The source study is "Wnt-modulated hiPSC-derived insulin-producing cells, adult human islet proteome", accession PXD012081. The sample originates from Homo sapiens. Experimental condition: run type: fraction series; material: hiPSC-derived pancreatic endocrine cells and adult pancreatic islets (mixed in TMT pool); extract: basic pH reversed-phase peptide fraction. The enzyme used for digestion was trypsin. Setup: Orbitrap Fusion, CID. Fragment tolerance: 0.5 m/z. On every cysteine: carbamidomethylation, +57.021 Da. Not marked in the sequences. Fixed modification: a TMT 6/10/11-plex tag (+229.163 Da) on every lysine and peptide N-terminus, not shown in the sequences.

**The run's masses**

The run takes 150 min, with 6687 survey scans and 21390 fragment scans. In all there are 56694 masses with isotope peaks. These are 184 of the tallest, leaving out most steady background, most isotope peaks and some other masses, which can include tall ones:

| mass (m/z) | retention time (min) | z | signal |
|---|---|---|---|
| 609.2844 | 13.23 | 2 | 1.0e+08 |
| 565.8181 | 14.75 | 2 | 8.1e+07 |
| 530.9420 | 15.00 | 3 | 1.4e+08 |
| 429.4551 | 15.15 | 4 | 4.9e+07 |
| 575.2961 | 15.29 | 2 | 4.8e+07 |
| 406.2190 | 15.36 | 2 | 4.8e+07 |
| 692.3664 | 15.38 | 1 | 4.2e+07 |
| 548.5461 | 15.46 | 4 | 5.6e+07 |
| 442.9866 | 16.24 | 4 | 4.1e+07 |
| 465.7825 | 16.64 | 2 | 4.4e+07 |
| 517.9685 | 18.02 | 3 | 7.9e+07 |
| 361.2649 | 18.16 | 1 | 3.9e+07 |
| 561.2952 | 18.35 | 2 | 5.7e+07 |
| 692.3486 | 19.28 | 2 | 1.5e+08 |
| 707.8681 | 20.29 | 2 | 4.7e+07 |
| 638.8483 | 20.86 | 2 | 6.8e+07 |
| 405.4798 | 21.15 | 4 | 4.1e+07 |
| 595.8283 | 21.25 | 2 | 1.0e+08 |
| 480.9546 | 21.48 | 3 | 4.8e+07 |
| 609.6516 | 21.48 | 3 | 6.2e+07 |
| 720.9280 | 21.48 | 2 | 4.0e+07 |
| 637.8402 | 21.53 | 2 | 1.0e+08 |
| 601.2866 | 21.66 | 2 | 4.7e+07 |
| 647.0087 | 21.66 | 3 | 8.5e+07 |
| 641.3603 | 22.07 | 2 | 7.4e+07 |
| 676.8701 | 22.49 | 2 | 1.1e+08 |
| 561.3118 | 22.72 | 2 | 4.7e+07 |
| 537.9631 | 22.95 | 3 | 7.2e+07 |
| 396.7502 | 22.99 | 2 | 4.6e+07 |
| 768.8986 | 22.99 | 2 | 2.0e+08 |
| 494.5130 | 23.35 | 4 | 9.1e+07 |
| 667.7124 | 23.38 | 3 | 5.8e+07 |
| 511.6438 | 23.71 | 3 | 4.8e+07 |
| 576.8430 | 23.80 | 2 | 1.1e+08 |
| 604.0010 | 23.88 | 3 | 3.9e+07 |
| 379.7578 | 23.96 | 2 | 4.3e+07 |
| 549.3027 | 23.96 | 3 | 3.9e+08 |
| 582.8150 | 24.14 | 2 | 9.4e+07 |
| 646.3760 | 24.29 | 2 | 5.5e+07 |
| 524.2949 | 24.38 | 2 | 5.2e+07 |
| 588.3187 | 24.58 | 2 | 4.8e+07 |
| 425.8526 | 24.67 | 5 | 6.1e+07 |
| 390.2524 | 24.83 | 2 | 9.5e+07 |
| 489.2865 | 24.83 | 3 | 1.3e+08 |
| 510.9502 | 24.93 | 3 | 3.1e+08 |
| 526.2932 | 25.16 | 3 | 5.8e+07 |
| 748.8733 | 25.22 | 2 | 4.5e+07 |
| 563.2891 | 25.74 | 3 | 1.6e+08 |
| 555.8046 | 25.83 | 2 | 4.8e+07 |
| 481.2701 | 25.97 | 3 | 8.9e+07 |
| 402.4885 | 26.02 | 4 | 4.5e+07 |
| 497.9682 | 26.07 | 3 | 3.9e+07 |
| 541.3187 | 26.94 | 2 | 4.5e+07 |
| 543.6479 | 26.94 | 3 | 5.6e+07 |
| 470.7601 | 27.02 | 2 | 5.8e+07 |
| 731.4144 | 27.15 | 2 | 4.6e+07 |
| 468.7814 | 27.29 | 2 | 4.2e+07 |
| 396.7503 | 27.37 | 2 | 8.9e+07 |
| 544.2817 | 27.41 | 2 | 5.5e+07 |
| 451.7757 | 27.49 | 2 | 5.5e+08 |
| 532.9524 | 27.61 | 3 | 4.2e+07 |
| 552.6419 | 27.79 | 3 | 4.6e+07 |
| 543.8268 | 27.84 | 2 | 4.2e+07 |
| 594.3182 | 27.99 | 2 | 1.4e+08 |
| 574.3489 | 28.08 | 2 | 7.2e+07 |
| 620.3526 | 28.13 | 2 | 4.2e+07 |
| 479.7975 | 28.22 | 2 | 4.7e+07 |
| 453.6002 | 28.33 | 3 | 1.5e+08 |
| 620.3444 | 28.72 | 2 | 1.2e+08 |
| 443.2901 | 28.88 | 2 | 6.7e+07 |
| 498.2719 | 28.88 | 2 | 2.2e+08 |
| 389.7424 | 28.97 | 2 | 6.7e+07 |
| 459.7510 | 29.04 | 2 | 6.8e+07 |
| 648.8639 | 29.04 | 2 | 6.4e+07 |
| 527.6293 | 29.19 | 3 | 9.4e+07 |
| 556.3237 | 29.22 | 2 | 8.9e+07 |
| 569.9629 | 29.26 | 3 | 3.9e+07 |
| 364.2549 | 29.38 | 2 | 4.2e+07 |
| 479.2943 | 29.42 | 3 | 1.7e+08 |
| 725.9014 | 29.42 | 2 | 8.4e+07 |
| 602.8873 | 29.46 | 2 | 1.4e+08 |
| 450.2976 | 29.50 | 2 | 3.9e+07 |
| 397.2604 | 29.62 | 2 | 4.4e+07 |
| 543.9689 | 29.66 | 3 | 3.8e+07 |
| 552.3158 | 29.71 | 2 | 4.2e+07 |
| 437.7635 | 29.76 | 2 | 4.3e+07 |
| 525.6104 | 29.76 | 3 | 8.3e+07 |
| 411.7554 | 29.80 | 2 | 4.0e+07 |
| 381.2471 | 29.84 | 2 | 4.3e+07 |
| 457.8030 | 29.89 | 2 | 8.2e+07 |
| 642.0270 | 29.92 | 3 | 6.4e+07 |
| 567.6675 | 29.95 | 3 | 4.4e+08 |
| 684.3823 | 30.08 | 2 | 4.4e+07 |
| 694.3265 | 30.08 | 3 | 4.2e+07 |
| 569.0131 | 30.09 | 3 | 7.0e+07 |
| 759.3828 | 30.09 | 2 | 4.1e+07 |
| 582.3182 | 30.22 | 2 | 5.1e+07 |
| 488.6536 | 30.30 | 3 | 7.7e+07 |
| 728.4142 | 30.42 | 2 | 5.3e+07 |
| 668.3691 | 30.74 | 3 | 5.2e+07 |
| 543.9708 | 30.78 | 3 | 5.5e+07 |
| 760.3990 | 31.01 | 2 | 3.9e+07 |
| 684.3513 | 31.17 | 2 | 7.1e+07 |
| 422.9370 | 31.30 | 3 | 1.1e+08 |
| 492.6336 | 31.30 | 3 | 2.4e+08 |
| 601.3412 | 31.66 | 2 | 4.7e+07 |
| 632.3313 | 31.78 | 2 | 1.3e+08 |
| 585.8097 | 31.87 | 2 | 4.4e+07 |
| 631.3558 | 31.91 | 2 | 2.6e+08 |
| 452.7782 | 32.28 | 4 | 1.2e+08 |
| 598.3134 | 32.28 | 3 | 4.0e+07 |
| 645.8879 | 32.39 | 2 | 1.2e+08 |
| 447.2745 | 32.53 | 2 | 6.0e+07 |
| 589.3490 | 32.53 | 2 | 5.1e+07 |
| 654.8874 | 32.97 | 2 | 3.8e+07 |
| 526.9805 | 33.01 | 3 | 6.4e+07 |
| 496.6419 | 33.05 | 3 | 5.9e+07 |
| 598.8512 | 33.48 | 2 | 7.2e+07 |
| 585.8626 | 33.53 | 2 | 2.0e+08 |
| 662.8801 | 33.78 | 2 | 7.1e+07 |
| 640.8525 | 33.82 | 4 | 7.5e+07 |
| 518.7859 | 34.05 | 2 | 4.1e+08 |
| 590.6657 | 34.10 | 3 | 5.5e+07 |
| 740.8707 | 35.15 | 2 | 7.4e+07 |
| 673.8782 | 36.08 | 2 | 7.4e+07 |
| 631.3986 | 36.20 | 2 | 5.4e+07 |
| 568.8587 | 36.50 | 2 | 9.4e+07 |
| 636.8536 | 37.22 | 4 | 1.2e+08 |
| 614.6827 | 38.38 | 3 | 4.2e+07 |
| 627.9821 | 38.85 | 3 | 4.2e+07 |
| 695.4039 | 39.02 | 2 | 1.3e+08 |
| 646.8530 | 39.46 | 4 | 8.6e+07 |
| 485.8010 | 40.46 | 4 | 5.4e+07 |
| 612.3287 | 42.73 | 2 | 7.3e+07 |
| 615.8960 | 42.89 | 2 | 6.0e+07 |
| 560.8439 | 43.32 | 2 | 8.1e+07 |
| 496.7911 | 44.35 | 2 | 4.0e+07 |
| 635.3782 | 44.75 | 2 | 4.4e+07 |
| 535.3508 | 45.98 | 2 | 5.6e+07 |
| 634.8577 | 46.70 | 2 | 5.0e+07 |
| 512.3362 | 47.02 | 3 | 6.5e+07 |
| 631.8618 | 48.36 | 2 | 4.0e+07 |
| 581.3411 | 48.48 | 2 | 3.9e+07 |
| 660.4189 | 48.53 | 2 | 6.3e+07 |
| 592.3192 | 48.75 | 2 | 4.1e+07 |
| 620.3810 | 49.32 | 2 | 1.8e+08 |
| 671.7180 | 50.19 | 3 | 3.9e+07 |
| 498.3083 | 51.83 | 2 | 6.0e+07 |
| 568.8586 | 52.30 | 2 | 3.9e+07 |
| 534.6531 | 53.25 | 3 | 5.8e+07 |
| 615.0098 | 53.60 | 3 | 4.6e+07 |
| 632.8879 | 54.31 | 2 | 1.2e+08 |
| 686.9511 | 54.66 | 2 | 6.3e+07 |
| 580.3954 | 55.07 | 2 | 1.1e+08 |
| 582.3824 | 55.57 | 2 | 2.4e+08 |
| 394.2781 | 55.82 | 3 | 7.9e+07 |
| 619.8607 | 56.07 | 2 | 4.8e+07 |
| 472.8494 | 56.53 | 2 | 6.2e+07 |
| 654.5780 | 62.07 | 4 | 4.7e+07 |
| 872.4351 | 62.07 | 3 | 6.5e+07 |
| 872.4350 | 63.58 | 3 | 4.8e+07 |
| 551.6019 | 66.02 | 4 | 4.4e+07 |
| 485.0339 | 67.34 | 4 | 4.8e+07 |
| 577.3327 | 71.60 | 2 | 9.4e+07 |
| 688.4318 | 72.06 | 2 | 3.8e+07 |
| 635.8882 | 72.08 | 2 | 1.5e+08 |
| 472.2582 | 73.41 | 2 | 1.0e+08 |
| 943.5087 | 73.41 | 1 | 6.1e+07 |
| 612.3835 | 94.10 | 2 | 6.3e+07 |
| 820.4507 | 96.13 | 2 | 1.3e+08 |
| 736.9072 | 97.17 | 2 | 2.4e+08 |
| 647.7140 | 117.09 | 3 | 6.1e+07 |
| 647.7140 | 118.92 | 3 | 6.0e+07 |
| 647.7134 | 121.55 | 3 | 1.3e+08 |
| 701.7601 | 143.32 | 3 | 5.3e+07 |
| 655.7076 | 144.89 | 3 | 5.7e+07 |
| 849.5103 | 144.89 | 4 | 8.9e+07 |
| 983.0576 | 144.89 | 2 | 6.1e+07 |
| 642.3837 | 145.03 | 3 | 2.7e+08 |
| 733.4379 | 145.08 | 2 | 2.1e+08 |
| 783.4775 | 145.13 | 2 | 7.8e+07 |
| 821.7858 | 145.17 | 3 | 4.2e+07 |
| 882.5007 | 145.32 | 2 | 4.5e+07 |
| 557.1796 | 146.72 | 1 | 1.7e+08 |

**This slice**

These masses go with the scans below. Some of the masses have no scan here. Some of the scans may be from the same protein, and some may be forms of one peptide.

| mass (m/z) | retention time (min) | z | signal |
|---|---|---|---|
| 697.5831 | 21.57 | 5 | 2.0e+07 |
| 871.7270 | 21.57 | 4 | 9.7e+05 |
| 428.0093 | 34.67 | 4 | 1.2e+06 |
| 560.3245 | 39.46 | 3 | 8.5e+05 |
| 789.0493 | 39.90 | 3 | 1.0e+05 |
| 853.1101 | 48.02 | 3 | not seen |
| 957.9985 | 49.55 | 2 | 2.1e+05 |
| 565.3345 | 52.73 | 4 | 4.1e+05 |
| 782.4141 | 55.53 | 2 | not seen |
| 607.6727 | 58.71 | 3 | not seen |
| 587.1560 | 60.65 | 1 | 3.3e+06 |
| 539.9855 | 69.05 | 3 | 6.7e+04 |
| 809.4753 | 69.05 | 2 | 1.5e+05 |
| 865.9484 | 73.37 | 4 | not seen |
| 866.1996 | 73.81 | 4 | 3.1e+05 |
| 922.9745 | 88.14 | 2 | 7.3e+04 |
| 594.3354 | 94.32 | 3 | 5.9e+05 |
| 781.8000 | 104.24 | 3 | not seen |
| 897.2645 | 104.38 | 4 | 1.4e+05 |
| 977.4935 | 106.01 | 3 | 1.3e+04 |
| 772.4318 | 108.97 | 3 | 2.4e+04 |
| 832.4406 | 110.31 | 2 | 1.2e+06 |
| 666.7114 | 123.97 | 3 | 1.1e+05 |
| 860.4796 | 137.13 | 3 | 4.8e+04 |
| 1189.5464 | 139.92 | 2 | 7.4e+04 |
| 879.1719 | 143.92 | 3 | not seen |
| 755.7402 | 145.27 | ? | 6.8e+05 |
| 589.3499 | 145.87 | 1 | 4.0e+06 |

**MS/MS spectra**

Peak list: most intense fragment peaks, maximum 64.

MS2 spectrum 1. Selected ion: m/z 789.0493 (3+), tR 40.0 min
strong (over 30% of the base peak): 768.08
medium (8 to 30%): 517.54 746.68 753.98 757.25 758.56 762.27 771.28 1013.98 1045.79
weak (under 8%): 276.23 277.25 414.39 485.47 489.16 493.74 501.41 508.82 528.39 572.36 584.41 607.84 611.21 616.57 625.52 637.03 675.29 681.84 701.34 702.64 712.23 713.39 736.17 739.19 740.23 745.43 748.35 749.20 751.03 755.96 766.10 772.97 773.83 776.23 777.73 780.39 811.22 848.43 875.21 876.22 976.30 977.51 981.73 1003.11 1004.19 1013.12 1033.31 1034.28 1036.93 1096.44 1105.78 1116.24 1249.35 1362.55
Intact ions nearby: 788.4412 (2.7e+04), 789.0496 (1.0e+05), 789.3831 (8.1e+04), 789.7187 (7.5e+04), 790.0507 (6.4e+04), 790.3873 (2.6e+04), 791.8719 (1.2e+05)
Sequence: LASAEM[+15.9949]QGSELQVTM[+15.9949]HDTR
Confidence: confident, 99%
Source protein: Basal cell adhesion molecule (BCAM, P50895)
Matched peaks: b17^2 = 1045.79, b8^2 = 517.54, y2 = 276.23, y6 = 776.23, b5 = 701.34, y7 = 875.21, y18-H2O^2 = 1003.11, b6 = 848.43, y4 = 528.39, b4 = 572.36, y5 = 675.29, y7 isotope = 876.22

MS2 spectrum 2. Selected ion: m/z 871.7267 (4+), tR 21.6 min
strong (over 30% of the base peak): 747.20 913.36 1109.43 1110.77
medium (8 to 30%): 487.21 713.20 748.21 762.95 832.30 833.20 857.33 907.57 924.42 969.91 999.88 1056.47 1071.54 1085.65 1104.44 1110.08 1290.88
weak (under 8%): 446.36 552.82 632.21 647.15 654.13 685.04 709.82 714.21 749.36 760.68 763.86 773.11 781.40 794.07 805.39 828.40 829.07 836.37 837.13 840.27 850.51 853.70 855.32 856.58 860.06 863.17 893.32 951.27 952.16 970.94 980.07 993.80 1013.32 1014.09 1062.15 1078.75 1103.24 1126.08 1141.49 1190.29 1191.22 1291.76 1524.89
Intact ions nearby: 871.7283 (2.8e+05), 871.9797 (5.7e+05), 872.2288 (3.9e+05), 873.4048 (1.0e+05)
Sequence: SEGEDKPQSEGKPASQAKPESQPR
Confidence: confident, 99%
Source protein: Transcription elongation factor A protein-like 5 (TCEAL5, Q5H9L2)
Matched peaks: y19^3 = 913.36, b5 = 747.20, b6 = 1104.44, b20^3 = 999.88, b18^3 = 924.42, y6 = 713.20, b22^3 = 1071.54, y23^3 or b14-NH3^2 = 1056.47, y12^2 = 762.95, y14^2 = 969.91, y4 = 487.21, b5 isotope = 748.21, y12 = 1524.89, b6^2 = 552.82, b4 = 632.21, y6 isotope = 714.21, y8 = 1141.49

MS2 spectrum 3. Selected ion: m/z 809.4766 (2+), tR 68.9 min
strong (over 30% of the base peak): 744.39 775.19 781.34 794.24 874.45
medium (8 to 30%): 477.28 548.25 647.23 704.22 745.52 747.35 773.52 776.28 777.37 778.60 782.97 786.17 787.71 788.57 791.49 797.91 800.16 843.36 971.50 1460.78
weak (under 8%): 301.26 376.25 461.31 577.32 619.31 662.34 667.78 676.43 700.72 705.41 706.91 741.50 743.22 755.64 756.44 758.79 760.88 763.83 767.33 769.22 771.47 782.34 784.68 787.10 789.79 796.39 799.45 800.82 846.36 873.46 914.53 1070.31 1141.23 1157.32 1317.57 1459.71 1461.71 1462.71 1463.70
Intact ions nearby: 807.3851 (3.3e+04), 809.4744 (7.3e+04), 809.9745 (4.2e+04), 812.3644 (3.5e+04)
Sequence: ACSVGAVPGITK
Confidence: confident, 99%
Source protein: Guanine nucleotide-binding protein-like 3-like protein (GNL3L, Q9NVN8)
Matched peaks: y5 = 744.39, b7 = 874.45, b6 = 775.19, y8 or b8 = 971.50, y5 isotope = 745.52, b4 or y4 = 647.23, y2 = 477.28, b5 = 704.22, a6 = 747.35, b3 = 548.25, y6 = 843.36, parent-H2O^2 = 800.16, b6 isotope = 776.28, y1 = 376.25, a4 = 619.31, a7 = 846.36, y7 = 914.53, b2 = 461.31, y11 = 1317.57, b5 isotope = 705.41, b1 = 301.26

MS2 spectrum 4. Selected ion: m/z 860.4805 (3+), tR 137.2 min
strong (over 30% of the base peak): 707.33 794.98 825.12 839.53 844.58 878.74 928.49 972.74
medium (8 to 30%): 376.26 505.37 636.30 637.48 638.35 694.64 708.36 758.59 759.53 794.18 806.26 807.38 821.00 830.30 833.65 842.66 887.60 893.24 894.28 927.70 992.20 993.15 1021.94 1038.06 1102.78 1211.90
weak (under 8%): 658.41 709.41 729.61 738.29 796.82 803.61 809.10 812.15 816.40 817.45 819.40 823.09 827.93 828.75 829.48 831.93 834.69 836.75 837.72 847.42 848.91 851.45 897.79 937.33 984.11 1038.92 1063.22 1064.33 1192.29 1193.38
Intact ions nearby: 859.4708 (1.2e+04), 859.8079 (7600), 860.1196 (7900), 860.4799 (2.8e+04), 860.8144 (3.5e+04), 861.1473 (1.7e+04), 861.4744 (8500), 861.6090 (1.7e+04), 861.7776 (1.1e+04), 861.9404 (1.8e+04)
Sequence: EKEAAASEIEAVSVAMEK
Confidence: confident, 99%
Source protein: DNA excision repair protein ERCC-5 (ERCC5, P28715)
Matched peaks: b15^2 = 972.74, b14-H2O^2 or b14-NH3^2 = 928.49, y4 = 707.33, y6 = 893.24, b13^2 = 887.60, y3 = 636.30, b9^2 = 694.64, y4 isotope = 708.36, y5 = 806.26, y6 isotope = 894.28, y3 isotope = 637.48, y2 = 505.37, b16^2 = 1038.06, y1 = 376.26, y13^2 = 796.82

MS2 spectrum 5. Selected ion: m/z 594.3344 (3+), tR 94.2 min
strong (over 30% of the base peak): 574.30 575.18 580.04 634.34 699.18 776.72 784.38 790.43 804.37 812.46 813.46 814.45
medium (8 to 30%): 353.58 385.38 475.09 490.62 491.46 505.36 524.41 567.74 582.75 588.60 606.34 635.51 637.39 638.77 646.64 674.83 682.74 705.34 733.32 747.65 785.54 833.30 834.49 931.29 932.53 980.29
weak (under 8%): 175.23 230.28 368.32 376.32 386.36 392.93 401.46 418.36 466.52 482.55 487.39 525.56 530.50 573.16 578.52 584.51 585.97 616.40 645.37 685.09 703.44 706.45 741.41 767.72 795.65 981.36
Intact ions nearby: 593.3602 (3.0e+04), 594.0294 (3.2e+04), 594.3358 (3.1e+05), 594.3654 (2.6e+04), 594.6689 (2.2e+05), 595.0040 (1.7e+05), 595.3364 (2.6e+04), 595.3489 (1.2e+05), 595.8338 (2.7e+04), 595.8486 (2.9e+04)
Sequence: STSEAQFFLRPLR
Confidence: confident, 99%
Source protein: Contactin-associated protein 1 (CNTNAP1, P78357)
Matched peaks: b12^2 = 804.37, b4 = 634.34, y9^2 = 574.30, b10^2 = 699.18, b6 = 833.30, y5-NH3 = 637.39, y12^2 = 733.32, y3 = 385.38, parent-H2O^3 = 588.60, b4 isotope = 635.51, y10^2 = 638.77, b5 = 705.34, y4-NH3 = 524.41, b6 isotope = 834.49, b7^2 = 490.62, b11^2 = 747.65, y11^2 = 682.74, b3 = 505.36, y7^2 = 475.09, b7 = 980.29, a4 = 606.34, b2 = 418.36, b5 isotope = 706.45, b3-H2O = 487.39, y4-NH3 isotope = 525.56, y6^2 = 401.46, y1 = 175.23, b7 isotope = 981.36, y3-NH3 = 368.32, b4-H2O = 616.40, y3 isotope = 386.36

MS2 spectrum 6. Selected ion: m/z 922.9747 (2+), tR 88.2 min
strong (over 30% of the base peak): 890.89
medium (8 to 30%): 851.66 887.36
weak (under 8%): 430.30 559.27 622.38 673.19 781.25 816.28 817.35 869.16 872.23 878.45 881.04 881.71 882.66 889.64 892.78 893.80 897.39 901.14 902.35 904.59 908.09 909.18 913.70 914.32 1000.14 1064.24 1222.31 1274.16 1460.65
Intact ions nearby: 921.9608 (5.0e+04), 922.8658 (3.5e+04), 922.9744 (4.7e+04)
Sequence: AEETM[+15.9949]EQPLWIPR
Confidence: fairly confident, 90%
Source protein: Platelet-activating factor acetylhydrolase 2, cytoplasmic (PAFAH2, Q99487)
Matched peaks: y6 = 781.25, b7 = 1064.24, y7 = 909.18

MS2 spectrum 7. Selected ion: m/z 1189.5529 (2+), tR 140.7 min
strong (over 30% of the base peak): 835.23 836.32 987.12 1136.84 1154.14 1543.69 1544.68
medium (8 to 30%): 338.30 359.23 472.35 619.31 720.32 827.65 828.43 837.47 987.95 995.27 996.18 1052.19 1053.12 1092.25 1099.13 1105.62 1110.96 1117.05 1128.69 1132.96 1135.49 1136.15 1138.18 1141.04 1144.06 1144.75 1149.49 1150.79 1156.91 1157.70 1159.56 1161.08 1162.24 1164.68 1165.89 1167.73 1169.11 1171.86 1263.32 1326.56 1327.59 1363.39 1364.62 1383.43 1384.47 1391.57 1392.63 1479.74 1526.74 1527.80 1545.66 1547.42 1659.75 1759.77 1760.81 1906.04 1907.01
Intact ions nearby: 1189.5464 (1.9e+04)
Sequence: ELFTDCGPLESSSLCDYR
Confidence: fairly confident, 90%
Source protein: H(+)/Cl(-) exchange transporter 3 (CLCN3, P51790)
Matched peaks: b5 = 835.23, y13 = 1543.69, b5 isotope = 836.32, y8 = 987.12, y8 isotope = 987.95, b10 = 1391.57, b3 = 619.31, b8 = 1149.49, b2 = 472.35, b6 = 995.27, y11 = 1326.56, b4 = 720.32, y15 = 1759.77, b1 = 359.23, b6 isotope = 996.18, y2 = 338.30, y12 = 1383.43, y11 isotope = 1327.59

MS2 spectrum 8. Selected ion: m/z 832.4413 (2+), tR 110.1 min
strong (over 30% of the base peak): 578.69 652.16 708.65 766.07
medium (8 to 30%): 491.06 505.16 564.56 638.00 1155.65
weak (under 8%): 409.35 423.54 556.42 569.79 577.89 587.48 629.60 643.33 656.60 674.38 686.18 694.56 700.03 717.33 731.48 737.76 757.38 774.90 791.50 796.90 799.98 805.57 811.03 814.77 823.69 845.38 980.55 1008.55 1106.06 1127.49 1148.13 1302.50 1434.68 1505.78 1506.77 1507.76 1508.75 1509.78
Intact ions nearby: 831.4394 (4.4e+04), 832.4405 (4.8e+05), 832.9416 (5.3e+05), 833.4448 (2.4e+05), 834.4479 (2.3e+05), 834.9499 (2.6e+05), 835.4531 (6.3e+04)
Sequence: KSGNYFFLDD
Confidence: confident, 99%
Source protein: ATP-binding cassette sub-family E member 1 (ABCE1, P61221)
Matched peaks: b9^2 = 766.07, b7^2 = 652.16, b6^2 = 578.69, b8^2 = 708.65, b5^2 = 505.16, y4-H2O = 491.06, b6 = 1155.65, parent-H2O^2 = 823.69, b5 = 1008.55, b1 = 587.48, b7 = 1302.50, b4 = 845.38, b2-H2O = 656.60

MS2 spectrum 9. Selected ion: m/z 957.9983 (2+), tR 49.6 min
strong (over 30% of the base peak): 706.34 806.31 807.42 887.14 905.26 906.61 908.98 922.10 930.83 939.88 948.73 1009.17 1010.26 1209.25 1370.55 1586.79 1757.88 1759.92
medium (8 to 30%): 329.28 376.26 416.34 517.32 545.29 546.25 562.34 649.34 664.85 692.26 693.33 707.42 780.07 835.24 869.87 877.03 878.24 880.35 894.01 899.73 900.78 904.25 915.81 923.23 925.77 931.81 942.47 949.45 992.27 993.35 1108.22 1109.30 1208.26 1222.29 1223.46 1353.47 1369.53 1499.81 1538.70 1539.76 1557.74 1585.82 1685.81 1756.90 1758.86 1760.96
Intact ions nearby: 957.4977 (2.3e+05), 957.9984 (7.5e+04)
Sequence: VSFENMTVGEESK
Confidence: leaning, 70%
Source protein: A-kinase anchor protein 9 (AKAP9, Q99996), if the peptide is right
Matched peaks: y12 = 1586.79, b5 = 806.31, parent-H2O^2 = 948.73, b12 = 1539.76, y9 = 1223.46, b3-H2O = 545.29, y1 = 376.26, y8 = 1109.30, b1 = 329.28, b4 = 692.26, y11 = 1499.81, b2 = 416.34, b3-H2O isotope = 546.25

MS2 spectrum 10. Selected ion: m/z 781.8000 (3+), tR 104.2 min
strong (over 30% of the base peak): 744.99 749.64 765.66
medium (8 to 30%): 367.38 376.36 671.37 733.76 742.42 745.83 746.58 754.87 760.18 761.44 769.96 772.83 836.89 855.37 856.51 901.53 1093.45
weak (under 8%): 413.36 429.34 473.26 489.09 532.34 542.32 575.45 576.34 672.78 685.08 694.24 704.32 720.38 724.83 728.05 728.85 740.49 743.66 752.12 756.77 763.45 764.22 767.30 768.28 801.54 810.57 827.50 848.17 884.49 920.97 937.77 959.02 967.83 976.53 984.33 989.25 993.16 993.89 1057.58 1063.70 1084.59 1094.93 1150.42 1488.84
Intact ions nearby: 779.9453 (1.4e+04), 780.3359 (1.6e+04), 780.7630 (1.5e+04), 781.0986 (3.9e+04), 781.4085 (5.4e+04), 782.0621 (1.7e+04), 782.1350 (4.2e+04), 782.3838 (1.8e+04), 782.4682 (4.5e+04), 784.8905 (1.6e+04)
Sequence: QALEALPQLSSGADKK
Confidence: confident, 99%
Source protein: Exocyst complex component 2 (EXOC2, Q96KP1)
Matched peaks: y10^2 = 744.99, b6 = 855.37, b5 = 742.42, y2^2 = 367.38, y2 = 733.76, b4 = 671.37, y12^2 = 836.89, b6 isotope = 856.51, y1 = 376.36, y13^2 or y4-H2O = 901.53, y11^2 = 801.54, y5 = 976.53, y10 = 1488.84, y6 = 1063.70, b2 = 429.34, b3 = 542.32

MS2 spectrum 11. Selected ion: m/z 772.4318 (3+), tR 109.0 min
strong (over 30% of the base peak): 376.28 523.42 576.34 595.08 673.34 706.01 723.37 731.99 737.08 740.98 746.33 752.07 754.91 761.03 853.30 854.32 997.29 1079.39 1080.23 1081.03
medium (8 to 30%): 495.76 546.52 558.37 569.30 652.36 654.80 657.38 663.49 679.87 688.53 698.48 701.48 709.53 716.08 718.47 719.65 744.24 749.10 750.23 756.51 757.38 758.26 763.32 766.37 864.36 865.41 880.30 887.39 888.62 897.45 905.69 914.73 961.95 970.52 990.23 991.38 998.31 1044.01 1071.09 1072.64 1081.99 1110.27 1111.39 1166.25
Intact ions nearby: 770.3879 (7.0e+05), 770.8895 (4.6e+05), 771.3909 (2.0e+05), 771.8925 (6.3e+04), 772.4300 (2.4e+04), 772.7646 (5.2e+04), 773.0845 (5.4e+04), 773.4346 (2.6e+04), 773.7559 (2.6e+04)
Sequence: LLLENGAGINTHSNEFK
Confidence: confident, 99%
Source protein: Ankyrin repeat domain-containing protein 17 (ANKRD17, O75179)
Matched peaks: y5 = 853.30, b12^2 = 731.99, y1 = 376.28, y2 = 523.42, y5 isotope = 854.32, y10^2 = 688.53, b4 = 698.48, y3 = 652.36, y4 = 766.37, b11^2 = 663.49, b3 = 569.30, b16^2 = 970.52

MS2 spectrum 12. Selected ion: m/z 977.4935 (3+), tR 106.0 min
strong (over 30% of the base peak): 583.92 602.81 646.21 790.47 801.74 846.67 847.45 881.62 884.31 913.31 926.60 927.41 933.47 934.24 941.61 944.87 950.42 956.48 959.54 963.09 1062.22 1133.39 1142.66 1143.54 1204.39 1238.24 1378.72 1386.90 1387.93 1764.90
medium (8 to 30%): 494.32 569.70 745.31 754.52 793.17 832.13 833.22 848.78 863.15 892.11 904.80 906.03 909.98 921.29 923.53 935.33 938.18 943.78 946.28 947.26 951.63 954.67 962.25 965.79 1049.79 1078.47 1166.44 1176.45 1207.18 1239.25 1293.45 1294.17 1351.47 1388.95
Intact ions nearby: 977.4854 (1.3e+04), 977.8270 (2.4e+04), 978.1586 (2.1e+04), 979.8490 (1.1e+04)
Sequence: DAYTKEPTTNICVFADEQVDR
Confidence: confident, 99%
Source protein: Trans-3-hydroxy-L-proline dehydratase (L3HYPDH, Q96EM0)
Matched peaks: b10^2 = 790.47, y5 = 646.21, b20^2 = 1378.72, b6^2 = 583.92, b16^2 = 1143.54, y10 = 1238.24, b11^2 = 847.45, y15 = 1764.90, y9 = 1078.47, b14^2 = 1049.79, y16^2 = 947.26, y10 isotope = 1239.25, y20^2 = 1293.45, b6 = 1166.44, y8-NH3 = 962.25, y7 = 832.13, y11 = 1351.47, y18^2 = 1176.45

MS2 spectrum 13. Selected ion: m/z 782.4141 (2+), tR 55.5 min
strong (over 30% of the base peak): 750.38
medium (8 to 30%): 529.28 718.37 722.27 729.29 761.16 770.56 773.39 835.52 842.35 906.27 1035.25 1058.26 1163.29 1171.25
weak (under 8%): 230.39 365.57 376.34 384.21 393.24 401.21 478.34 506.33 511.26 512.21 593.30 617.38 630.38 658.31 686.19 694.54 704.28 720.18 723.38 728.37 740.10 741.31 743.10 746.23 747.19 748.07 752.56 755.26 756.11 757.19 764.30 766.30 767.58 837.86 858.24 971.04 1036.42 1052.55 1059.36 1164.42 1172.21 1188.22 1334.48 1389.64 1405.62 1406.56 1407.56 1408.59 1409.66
Sequence: YLSELAEQPER
Confidence: confident, 99%
Source protein: Histone acetyltransferase KAT8 (KAT8, Q9H7Z6)
Matched peaks: y6 = 729.29, b7 = 1035.25, parent-H2O^2 = 773.39, b8 = 1163.29, y4 = 529.28, b4 = 722.27, y9 = 1058.26, y10 = 1171.25, b5 = 835.52, y7 = 842.35, b6 = 906.27, b1 = 393.24, b2 = 506.33, y4-NH3 = 512.21, b10 = 1389.64, y4-H2O = 511.26, y3 = 401.21, y3-NH3 = 384.21, b3 = 593.30, y9 isotope = 1059.36, b7 isotope = 1036.42, b8 isotope = 1164.42, y10 isotope = 1172.21, b4-H2O = 704.28, y5 = 658.31, b4 isotope = 723.38, a2 = 478.34

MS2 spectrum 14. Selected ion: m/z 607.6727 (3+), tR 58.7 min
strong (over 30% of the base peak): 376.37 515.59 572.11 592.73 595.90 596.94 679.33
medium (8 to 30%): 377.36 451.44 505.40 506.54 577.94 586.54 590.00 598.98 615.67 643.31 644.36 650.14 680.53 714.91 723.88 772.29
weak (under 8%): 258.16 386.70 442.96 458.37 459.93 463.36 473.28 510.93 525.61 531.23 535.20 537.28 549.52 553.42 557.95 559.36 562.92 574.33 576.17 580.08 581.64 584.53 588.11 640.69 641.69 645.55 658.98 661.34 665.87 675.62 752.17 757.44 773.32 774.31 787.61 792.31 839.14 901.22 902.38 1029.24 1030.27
Sequence: ATELQEQLSSEK
Confidence: confident, 99%
Source protein: A-kinase anchor protein 9 (AKAP9, Q99996)
Matched peaks: b8^2 = 572.11, b7^2 = 515.59, y1 = 376.37, y4 = 679.33, b10-H2O^2 = 650.14, b9^2 = 615.67, y2 = 505.40, b6^2 = 451.44, b5 = 772.29, y2 isotope = 506.54, y1 isotope = 377.36, b5 isotope = 773.32, b3 = 531.23, b10^2 = 658.98, y3-H2O = 574.33

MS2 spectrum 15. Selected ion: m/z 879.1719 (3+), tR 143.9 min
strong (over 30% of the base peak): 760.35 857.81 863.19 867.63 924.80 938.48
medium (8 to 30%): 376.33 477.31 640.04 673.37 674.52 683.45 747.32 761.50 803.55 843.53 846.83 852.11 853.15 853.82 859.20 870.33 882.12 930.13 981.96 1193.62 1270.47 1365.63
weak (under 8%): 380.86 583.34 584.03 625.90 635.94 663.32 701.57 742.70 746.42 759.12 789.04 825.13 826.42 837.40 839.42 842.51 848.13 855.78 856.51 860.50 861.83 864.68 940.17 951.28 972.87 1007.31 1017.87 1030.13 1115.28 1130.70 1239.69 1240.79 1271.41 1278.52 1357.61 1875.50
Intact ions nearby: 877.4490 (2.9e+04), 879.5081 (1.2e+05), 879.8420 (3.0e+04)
Sequence: SRQPPLVTGISPNEGIPWTK
Confidence: confident, 99%
Source protein: Exocyst complex component 2 (EXOC2, Q96KP1)
Matched peaks: b16^2 = 938.48, y4 = 760.35, y4 isotope = 761.50, b11^2 = 683.45, b14^2 = 853.82, b10^2 = 640.04, b15^2 = 882.12, y9 = 1270.47, b11 = 1365.63, y1 = 376.33, y2 = 477.31, b10 = 1278.52, y4^2 = 380.86, y3 = 663.32, b19^2 = 1130.70, y14^2 = 864.68, y10 = 1357.61, b13^2 = 789.04, y9 isotope = 1271.41, b7 = 1007.31, y17^2 = 1017.87, y9^2 = 635.94

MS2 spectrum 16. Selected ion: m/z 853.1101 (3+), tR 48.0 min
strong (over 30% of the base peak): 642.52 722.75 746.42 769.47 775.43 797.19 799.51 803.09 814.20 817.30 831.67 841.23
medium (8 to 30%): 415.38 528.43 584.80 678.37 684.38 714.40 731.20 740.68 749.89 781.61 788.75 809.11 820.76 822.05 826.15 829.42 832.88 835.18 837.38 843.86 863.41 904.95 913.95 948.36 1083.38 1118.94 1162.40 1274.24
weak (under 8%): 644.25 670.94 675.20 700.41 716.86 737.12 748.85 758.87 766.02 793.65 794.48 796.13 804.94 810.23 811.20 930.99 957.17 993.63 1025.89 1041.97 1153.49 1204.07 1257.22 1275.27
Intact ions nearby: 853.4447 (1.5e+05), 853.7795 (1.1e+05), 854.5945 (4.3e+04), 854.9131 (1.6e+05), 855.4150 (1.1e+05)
Sequence: KIEPELDGSAQVTSHDASTN
Confidence: confident, 99%
Source protein: Glucose-6-phosphate isomerase (GPI, P06744)
Matched peaks: b17^3 = 746.42, b16^3 = 722.75, b11^2 = 814.20, b7^2 = 642.52, b18^3 = 775.43, b3^2 = 415.38, b13^2 = 913.95, b9^2 or y7-NH3 = 714.40, b12^2 = 863.41, b17^2 = 1118.94, b10^2 = 749.89, b3 = 829.42, b5^2 = 528.43, b6^2 = 584.80, b16^2 = 1083.38, y7 = 731.20, b8^2 = 670.94, b11-H2O^2 = 804.94, y6 = 644.25, b2 = 700.41

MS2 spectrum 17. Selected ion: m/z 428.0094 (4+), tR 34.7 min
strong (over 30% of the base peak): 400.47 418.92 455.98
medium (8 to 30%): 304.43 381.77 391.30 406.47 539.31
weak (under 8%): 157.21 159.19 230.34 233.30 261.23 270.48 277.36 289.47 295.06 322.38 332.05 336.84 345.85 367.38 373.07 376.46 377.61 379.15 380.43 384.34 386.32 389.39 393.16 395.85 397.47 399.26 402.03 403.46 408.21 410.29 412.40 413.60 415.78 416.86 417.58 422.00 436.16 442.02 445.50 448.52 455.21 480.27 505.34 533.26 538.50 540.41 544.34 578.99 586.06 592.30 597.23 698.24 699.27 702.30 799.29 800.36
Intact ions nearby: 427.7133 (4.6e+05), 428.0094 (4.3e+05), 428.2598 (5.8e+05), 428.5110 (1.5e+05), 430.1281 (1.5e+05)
Sequence: HWKPYYK
Confidence: confident, 99%
Source protein: Protein HEXIM1 (HEXIM1, O94992)
Matched peaks: b3^2 = 455.98, y4^2 = 400.47, b5^3 or y4-H2O^2 = 391.30, y2 = 539.31, y1 = 376.46, b1 = 367.38, y2 isotope = 540.41, b5^2 = 586.06, y5^2 = 578.99, y1 isotope = 377.61

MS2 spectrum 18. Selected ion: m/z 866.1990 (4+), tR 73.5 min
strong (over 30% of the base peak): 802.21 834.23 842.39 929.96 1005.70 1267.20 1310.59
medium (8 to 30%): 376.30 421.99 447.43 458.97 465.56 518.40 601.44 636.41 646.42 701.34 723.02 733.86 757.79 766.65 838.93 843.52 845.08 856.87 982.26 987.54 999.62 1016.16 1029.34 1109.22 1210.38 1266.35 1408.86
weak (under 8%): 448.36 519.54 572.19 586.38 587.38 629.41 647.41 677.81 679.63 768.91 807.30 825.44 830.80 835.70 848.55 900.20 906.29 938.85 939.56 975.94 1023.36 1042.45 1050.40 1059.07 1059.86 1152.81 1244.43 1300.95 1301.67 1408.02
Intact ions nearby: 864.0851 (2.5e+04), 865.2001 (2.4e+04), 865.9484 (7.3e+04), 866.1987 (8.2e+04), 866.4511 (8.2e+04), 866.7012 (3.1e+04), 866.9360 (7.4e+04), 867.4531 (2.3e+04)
Sequence: ARPSQ[+0.9840]FPEQSSSAQQNGSVSDISPVQAAK with an M+1 precursor
Confidence: tentative, 45%
Also possible: ARPSQFPEQSSSAQQN[+0.9840]GSVSDISPVQAAK with an M+1 precursor (doubtful, 20%); ARPSQFPEQ[+0.9840]SSSAQQNGSVSDISPVQAAK with an M+1 precursor (doubtful, 20%)
Source protein: Kinesin-like protein KIF2A (KIF2A, O00139)
Matched peaks, taking the likeliest candidate: b23^2 = 1310.59, y16^2 = 929.96, y6 = 842.39, b19^2 = 1109.22, b21^2 = 1210.38, y2 = 447.43, y3 = 518.40, y6^2 = 421.99, b9^2 = 636.41, y4 = 646.42, y1 = 376.30, y7^2 = 465.56, b16^2 = 987.54, y6 isotope = 843.52, y18-H2O^2 = 999.62, b17^2 = 1016.16, b20^2 = 1152.81, b18^2 = 1059.86, y6-NH3 = 825.44, y4 isotope = 647.41, y2 isotope = 448.36, y3 isotope = 519.54, y4-NH3 = 629.41

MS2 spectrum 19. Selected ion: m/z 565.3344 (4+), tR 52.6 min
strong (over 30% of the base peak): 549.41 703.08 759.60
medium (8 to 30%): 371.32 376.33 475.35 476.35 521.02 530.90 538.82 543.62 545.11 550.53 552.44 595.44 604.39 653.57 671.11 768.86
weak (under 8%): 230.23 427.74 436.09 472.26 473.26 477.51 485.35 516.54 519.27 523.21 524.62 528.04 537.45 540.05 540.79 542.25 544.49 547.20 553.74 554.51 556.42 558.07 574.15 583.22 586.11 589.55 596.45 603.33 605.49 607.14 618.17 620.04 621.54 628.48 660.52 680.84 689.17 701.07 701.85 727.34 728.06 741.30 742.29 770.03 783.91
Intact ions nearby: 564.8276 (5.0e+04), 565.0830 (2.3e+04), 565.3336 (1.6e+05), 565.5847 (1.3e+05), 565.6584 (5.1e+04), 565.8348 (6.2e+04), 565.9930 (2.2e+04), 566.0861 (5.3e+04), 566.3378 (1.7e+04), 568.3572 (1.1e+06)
Sequence: KM[+15.9949]EGVTNAVLHEVK
Confidence: confident, 99%
Source protein: Alpha-ketoglutarate-dependent dioxygenase FTO (FTO, Q9C0B1)
Matched peaks: b9^2 = 703.08, b10^2 = 759.60, b12^3 = 595.44, b8^2 = 653.57, y3 = 604.39, y2 = 475.35, y4^2 = 371.32, y1 = 376.33, y3 isotope = 605.49

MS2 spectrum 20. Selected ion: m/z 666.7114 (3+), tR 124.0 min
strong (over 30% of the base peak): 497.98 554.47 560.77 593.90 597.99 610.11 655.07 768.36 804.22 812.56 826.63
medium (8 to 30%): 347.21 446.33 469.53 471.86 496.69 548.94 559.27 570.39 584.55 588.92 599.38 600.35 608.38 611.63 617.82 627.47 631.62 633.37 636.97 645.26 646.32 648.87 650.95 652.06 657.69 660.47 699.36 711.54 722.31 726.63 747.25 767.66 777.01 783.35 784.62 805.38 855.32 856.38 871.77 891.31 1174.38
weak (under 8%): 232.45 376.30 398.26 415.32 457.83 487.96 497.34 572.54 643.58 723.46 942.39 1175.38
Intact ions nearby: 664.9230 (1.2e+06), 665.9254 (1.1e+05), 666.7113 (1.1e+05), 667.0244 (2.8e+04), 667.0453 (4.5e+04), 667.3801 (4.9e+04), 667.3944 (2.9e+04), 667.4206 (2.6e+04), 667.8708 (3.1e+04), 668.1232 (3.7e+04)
Sequence: LAAAVAGPGGLSGSTLVDGR
Confidence: confident, 99%
Source protein: Ubiquitin carboxyl-terminal hydrolase 24 (USP24, Q9UPU5)
Matched peaks: b5 = 655.07, b17^2 = 826.63, b11^2 = 554.47, b12^2 = 597.99, b10^2 = 497.98, y8 = 804.22, y13^2 = 608.38, b7 = 783.35, y9^2 or y4 = 446.33, y9 = 891.31, y14^2 = 636.97, y16^2 = 722.31, b15-H2O^2 = 711.54, b16^2 = 777.01, b12-H2O^2 = 588.92, y3 = 347.21, y7 = 747.25, y8 isotope = 805.38, y5 = 559.27, y13-H2O^2 = 599.38

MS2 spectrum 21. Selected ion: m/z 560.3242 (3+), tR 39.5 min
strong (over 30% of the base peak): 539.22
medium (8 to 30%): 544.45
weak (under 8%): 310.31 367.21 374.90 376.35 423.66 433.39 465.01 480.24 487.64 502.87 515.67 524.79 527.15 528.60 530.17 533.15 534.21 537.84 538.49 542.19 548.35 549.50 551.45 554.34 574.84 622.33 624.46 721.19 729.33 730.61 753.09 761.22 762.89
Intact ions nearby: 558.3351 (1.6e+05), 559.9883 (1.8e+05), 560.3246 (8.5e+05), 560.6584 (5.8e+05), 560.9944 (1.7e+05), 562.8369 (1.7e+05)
Sequence: LQM[+15.9949]AIEESKR
Confidence: fairly confident, 90%
Source protein: Epsin-1 (EPN1, Q9Y6I3)
Matched peaks: y4^2 = 374.90

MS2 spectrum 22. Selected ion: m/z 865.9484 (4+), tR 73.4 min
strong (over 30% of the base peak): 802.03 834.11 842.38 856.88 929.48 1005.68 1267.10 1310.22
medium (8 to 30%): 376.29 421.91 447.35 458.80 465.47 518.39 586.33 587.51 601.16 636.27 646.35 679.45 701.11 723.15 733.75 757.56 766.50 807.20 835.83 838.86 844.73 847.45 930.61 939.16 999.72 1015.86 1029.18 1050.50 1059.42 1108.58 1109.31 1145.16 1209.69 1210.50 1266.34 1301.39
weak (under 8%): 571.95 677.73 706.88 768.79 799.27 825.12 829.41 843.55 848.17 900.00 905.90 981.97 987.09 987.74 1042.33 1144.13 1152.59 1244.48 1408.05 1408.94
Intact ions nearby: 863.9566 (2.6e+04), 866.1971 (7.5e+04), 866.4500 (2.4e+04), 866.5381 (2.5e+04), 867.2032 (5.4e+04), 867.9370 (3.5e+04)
Sequence: ARPSQFPEQSSSAQQN[+0.9840]GSVSDISPVQAAK
Confidence: tentative, 40%
Also possible: ARPSQFPEQSSSAQQ[+0.9840]NGSVSDISPVQAAK (doubtful, 15%); ARPSQFPEQSSSAQ[+0.9840]QNGSVSDISPVQAAK (doubtful, 15%); ARPSQFPEQ[+0.9840]SSSAQQNGSVSDISPVQAAK (doubtful, 5%)
Source protein: Kinesin-like protein KIF2A (KIF2A, O00139), if the peptide is right
Matched peaks, taking the likeliest candidate: b23^2 = 1310.22, b14-H2O^2 or y15-H2O^2 = 856.88, y6 = 842.38, y7 = 929.48, b22^2 = 1267.10, y14^2 or b13^2 = 802.03, y2 = 447.35, y3 = 518.39, b19^2 = 1109.31, y4 = 646.35, b21^2 = 1210.50, y7 isotope = 930.61, y6^2 = 421.91, b17^2 = 1015.86, y7^2 = 465.47, b18^2 = 1059.42, b6^2 = 458.80, y1 = 376.29, b11^2 = 723.15, b12^2 = 766.50, b18-H2O^2 = 1050.50, b10^2 = 679.45, b20^2 = 1152.59, b25^2 = 1408.05, y6 isotope = 843.55, y10 = 1244.48, b16^2 = 987.74, b8^2 = 571.95

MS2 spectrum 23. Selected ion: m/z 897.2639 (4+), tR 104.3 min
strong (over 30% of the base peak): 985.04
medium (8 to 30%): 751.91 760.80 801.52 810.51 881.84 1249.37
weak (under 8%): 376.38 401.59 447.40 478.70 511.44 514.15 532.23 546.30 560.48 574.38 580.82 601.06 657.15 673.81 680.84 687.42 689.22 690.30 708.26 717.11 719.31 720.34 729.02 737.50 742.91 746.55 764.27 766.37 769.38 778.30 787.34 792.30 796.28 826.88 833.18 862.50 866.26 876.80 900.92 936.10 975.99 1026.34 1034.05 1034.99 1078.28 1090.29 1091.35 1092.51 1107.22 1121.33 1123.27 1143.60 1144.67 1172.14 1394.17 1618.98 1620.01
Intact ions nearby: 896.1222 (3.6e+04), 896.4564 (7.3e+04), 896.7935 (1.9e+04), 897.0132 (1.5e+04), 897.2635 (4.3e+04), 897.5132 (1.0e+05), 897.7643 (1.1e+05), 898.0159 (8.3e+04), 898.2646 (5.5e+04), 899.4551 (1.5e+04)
Sequence: VKDM[+15.9949]AAPGTSSVPAPTAGNAEKLEIAK
Confidence: confident, 99%
Source protein: Probable ATP-dependent RNA helicase DDX46 (DDX46, Q7L014)
Matched peaks: y15^2 = 985.04, b3 = 801.52, b11^2 = 760.80, y13^2 = 900.92, y18^2 = 1121.33, b10^2 = 717.11, y14^2 = 936.10

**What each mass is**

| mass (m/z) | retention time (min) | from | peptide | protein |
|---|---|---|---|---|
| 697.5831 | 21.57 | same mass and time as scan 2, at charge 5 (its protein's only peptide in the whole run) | SEGEDKPQSEGKPASQAKPESQPR | TCEAL5 (rests on one peptide) |
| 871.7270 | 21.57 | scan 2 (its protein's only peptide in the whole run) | SEGEDKPQSEGKPASQAKPESQPR | TCEAL5 (rests on one peptide) |
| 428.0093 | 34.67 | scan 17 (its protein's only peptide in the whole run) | HWKPYYK | HEXIM1 (rests on one peptide) |
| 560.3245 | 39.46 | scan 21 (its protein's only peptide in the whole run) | LQM[+15.9949]AIEESKR | EPN1 (rests on one peptide) |
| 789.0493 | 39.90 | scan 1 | LASAEM[+15.9949]QGSELQVTM[+15.9949]HDTR | BCAM |
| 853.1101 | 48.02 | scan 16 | KIEPELDGSAQVTSHDASTN | GPI |
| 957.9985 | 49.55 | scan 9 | VSFENMTVGEESK (uncertain) | AKAP9, if the peptide is right |
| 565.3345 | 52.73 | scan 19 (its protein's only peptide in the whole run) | KM[+15.9949]EGVTNAVLHEVK | FTO (rests on one peptide) |
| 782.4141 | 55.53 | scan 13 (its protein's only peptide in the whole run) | YLSELAEQPER | KAT8 (rests on one peptide) |
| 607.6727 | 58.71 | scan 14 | ATELQEQLSSEK | AKAP9 |
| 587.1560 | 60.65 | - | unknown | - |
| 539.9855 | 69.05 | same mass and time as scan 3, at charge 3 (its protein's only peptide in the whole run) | ACSVGAVPGITK | GNL3L (rests on one peptide) |
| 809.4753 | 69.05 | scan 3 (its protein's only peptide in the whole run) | ACSVGAVPGITK | GNL3L (rests on one peptide) |
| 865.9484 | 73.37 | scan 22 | ARPSQFPEQSSSAQQN[+0.9840]GSVSDISPVQAAK (only a guess) | KIF2A, if the peptide is right |
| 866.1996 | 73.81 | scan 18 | ARPSQ[+0.9840]FPEQSSSAQQNGSVSDISPVQAAK with an M+1 precursor (uncertain) | KIF2A |
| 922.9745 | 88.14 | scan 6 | AEETM[+15.9949]EQPLWIPR | PAFAH2 |
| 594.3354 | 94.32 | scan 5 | STSEAQFFLRPLR | CNTNAP1 |
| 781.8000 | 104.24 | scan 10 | QALEALPQLSSGADKK | EXOC2 |
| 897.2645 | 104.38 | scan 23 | VKDM[+15.9949]AAPGTSSVPAPTAGNAEKLEIAK | DDX46 |
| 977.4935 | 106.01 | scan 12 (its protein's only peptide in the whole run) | DAYTKEPTTNICVFADEQVDR | L3HYPDH (rests on one peptide) |
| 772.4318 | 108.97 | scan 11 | LLLENGAGINTHSNEFK | ANKRD17 |
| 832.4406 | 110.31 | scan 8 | KSGNYFFLDD | ABCE1 |
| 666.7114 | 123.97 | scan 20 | LAAAVAGPGGLSGSTLVDGR | USP24 |
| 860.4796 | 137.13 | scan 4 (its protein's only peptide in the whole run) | EKEAAASEIEAVSVAMEK | ERCC5 (rests on one peptide) |
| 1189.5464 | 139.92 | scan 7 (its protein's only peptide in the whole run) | ELFTDCGPLESSSLCDYR | CLCN3 (rests on one peptide) |
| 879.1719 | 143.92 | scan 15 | SRQPPLVTGISPNEGIPWTK | EXOC2 |
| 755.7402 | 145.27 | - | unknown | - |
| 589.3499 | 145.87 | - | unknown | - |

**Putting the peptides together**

- Scans 10 and 15: 2 peptides of Exocyst complex component 2 (EXOC2, Q96KP1). These scans cover residues 4-23 and 879-894 of its 924 residues.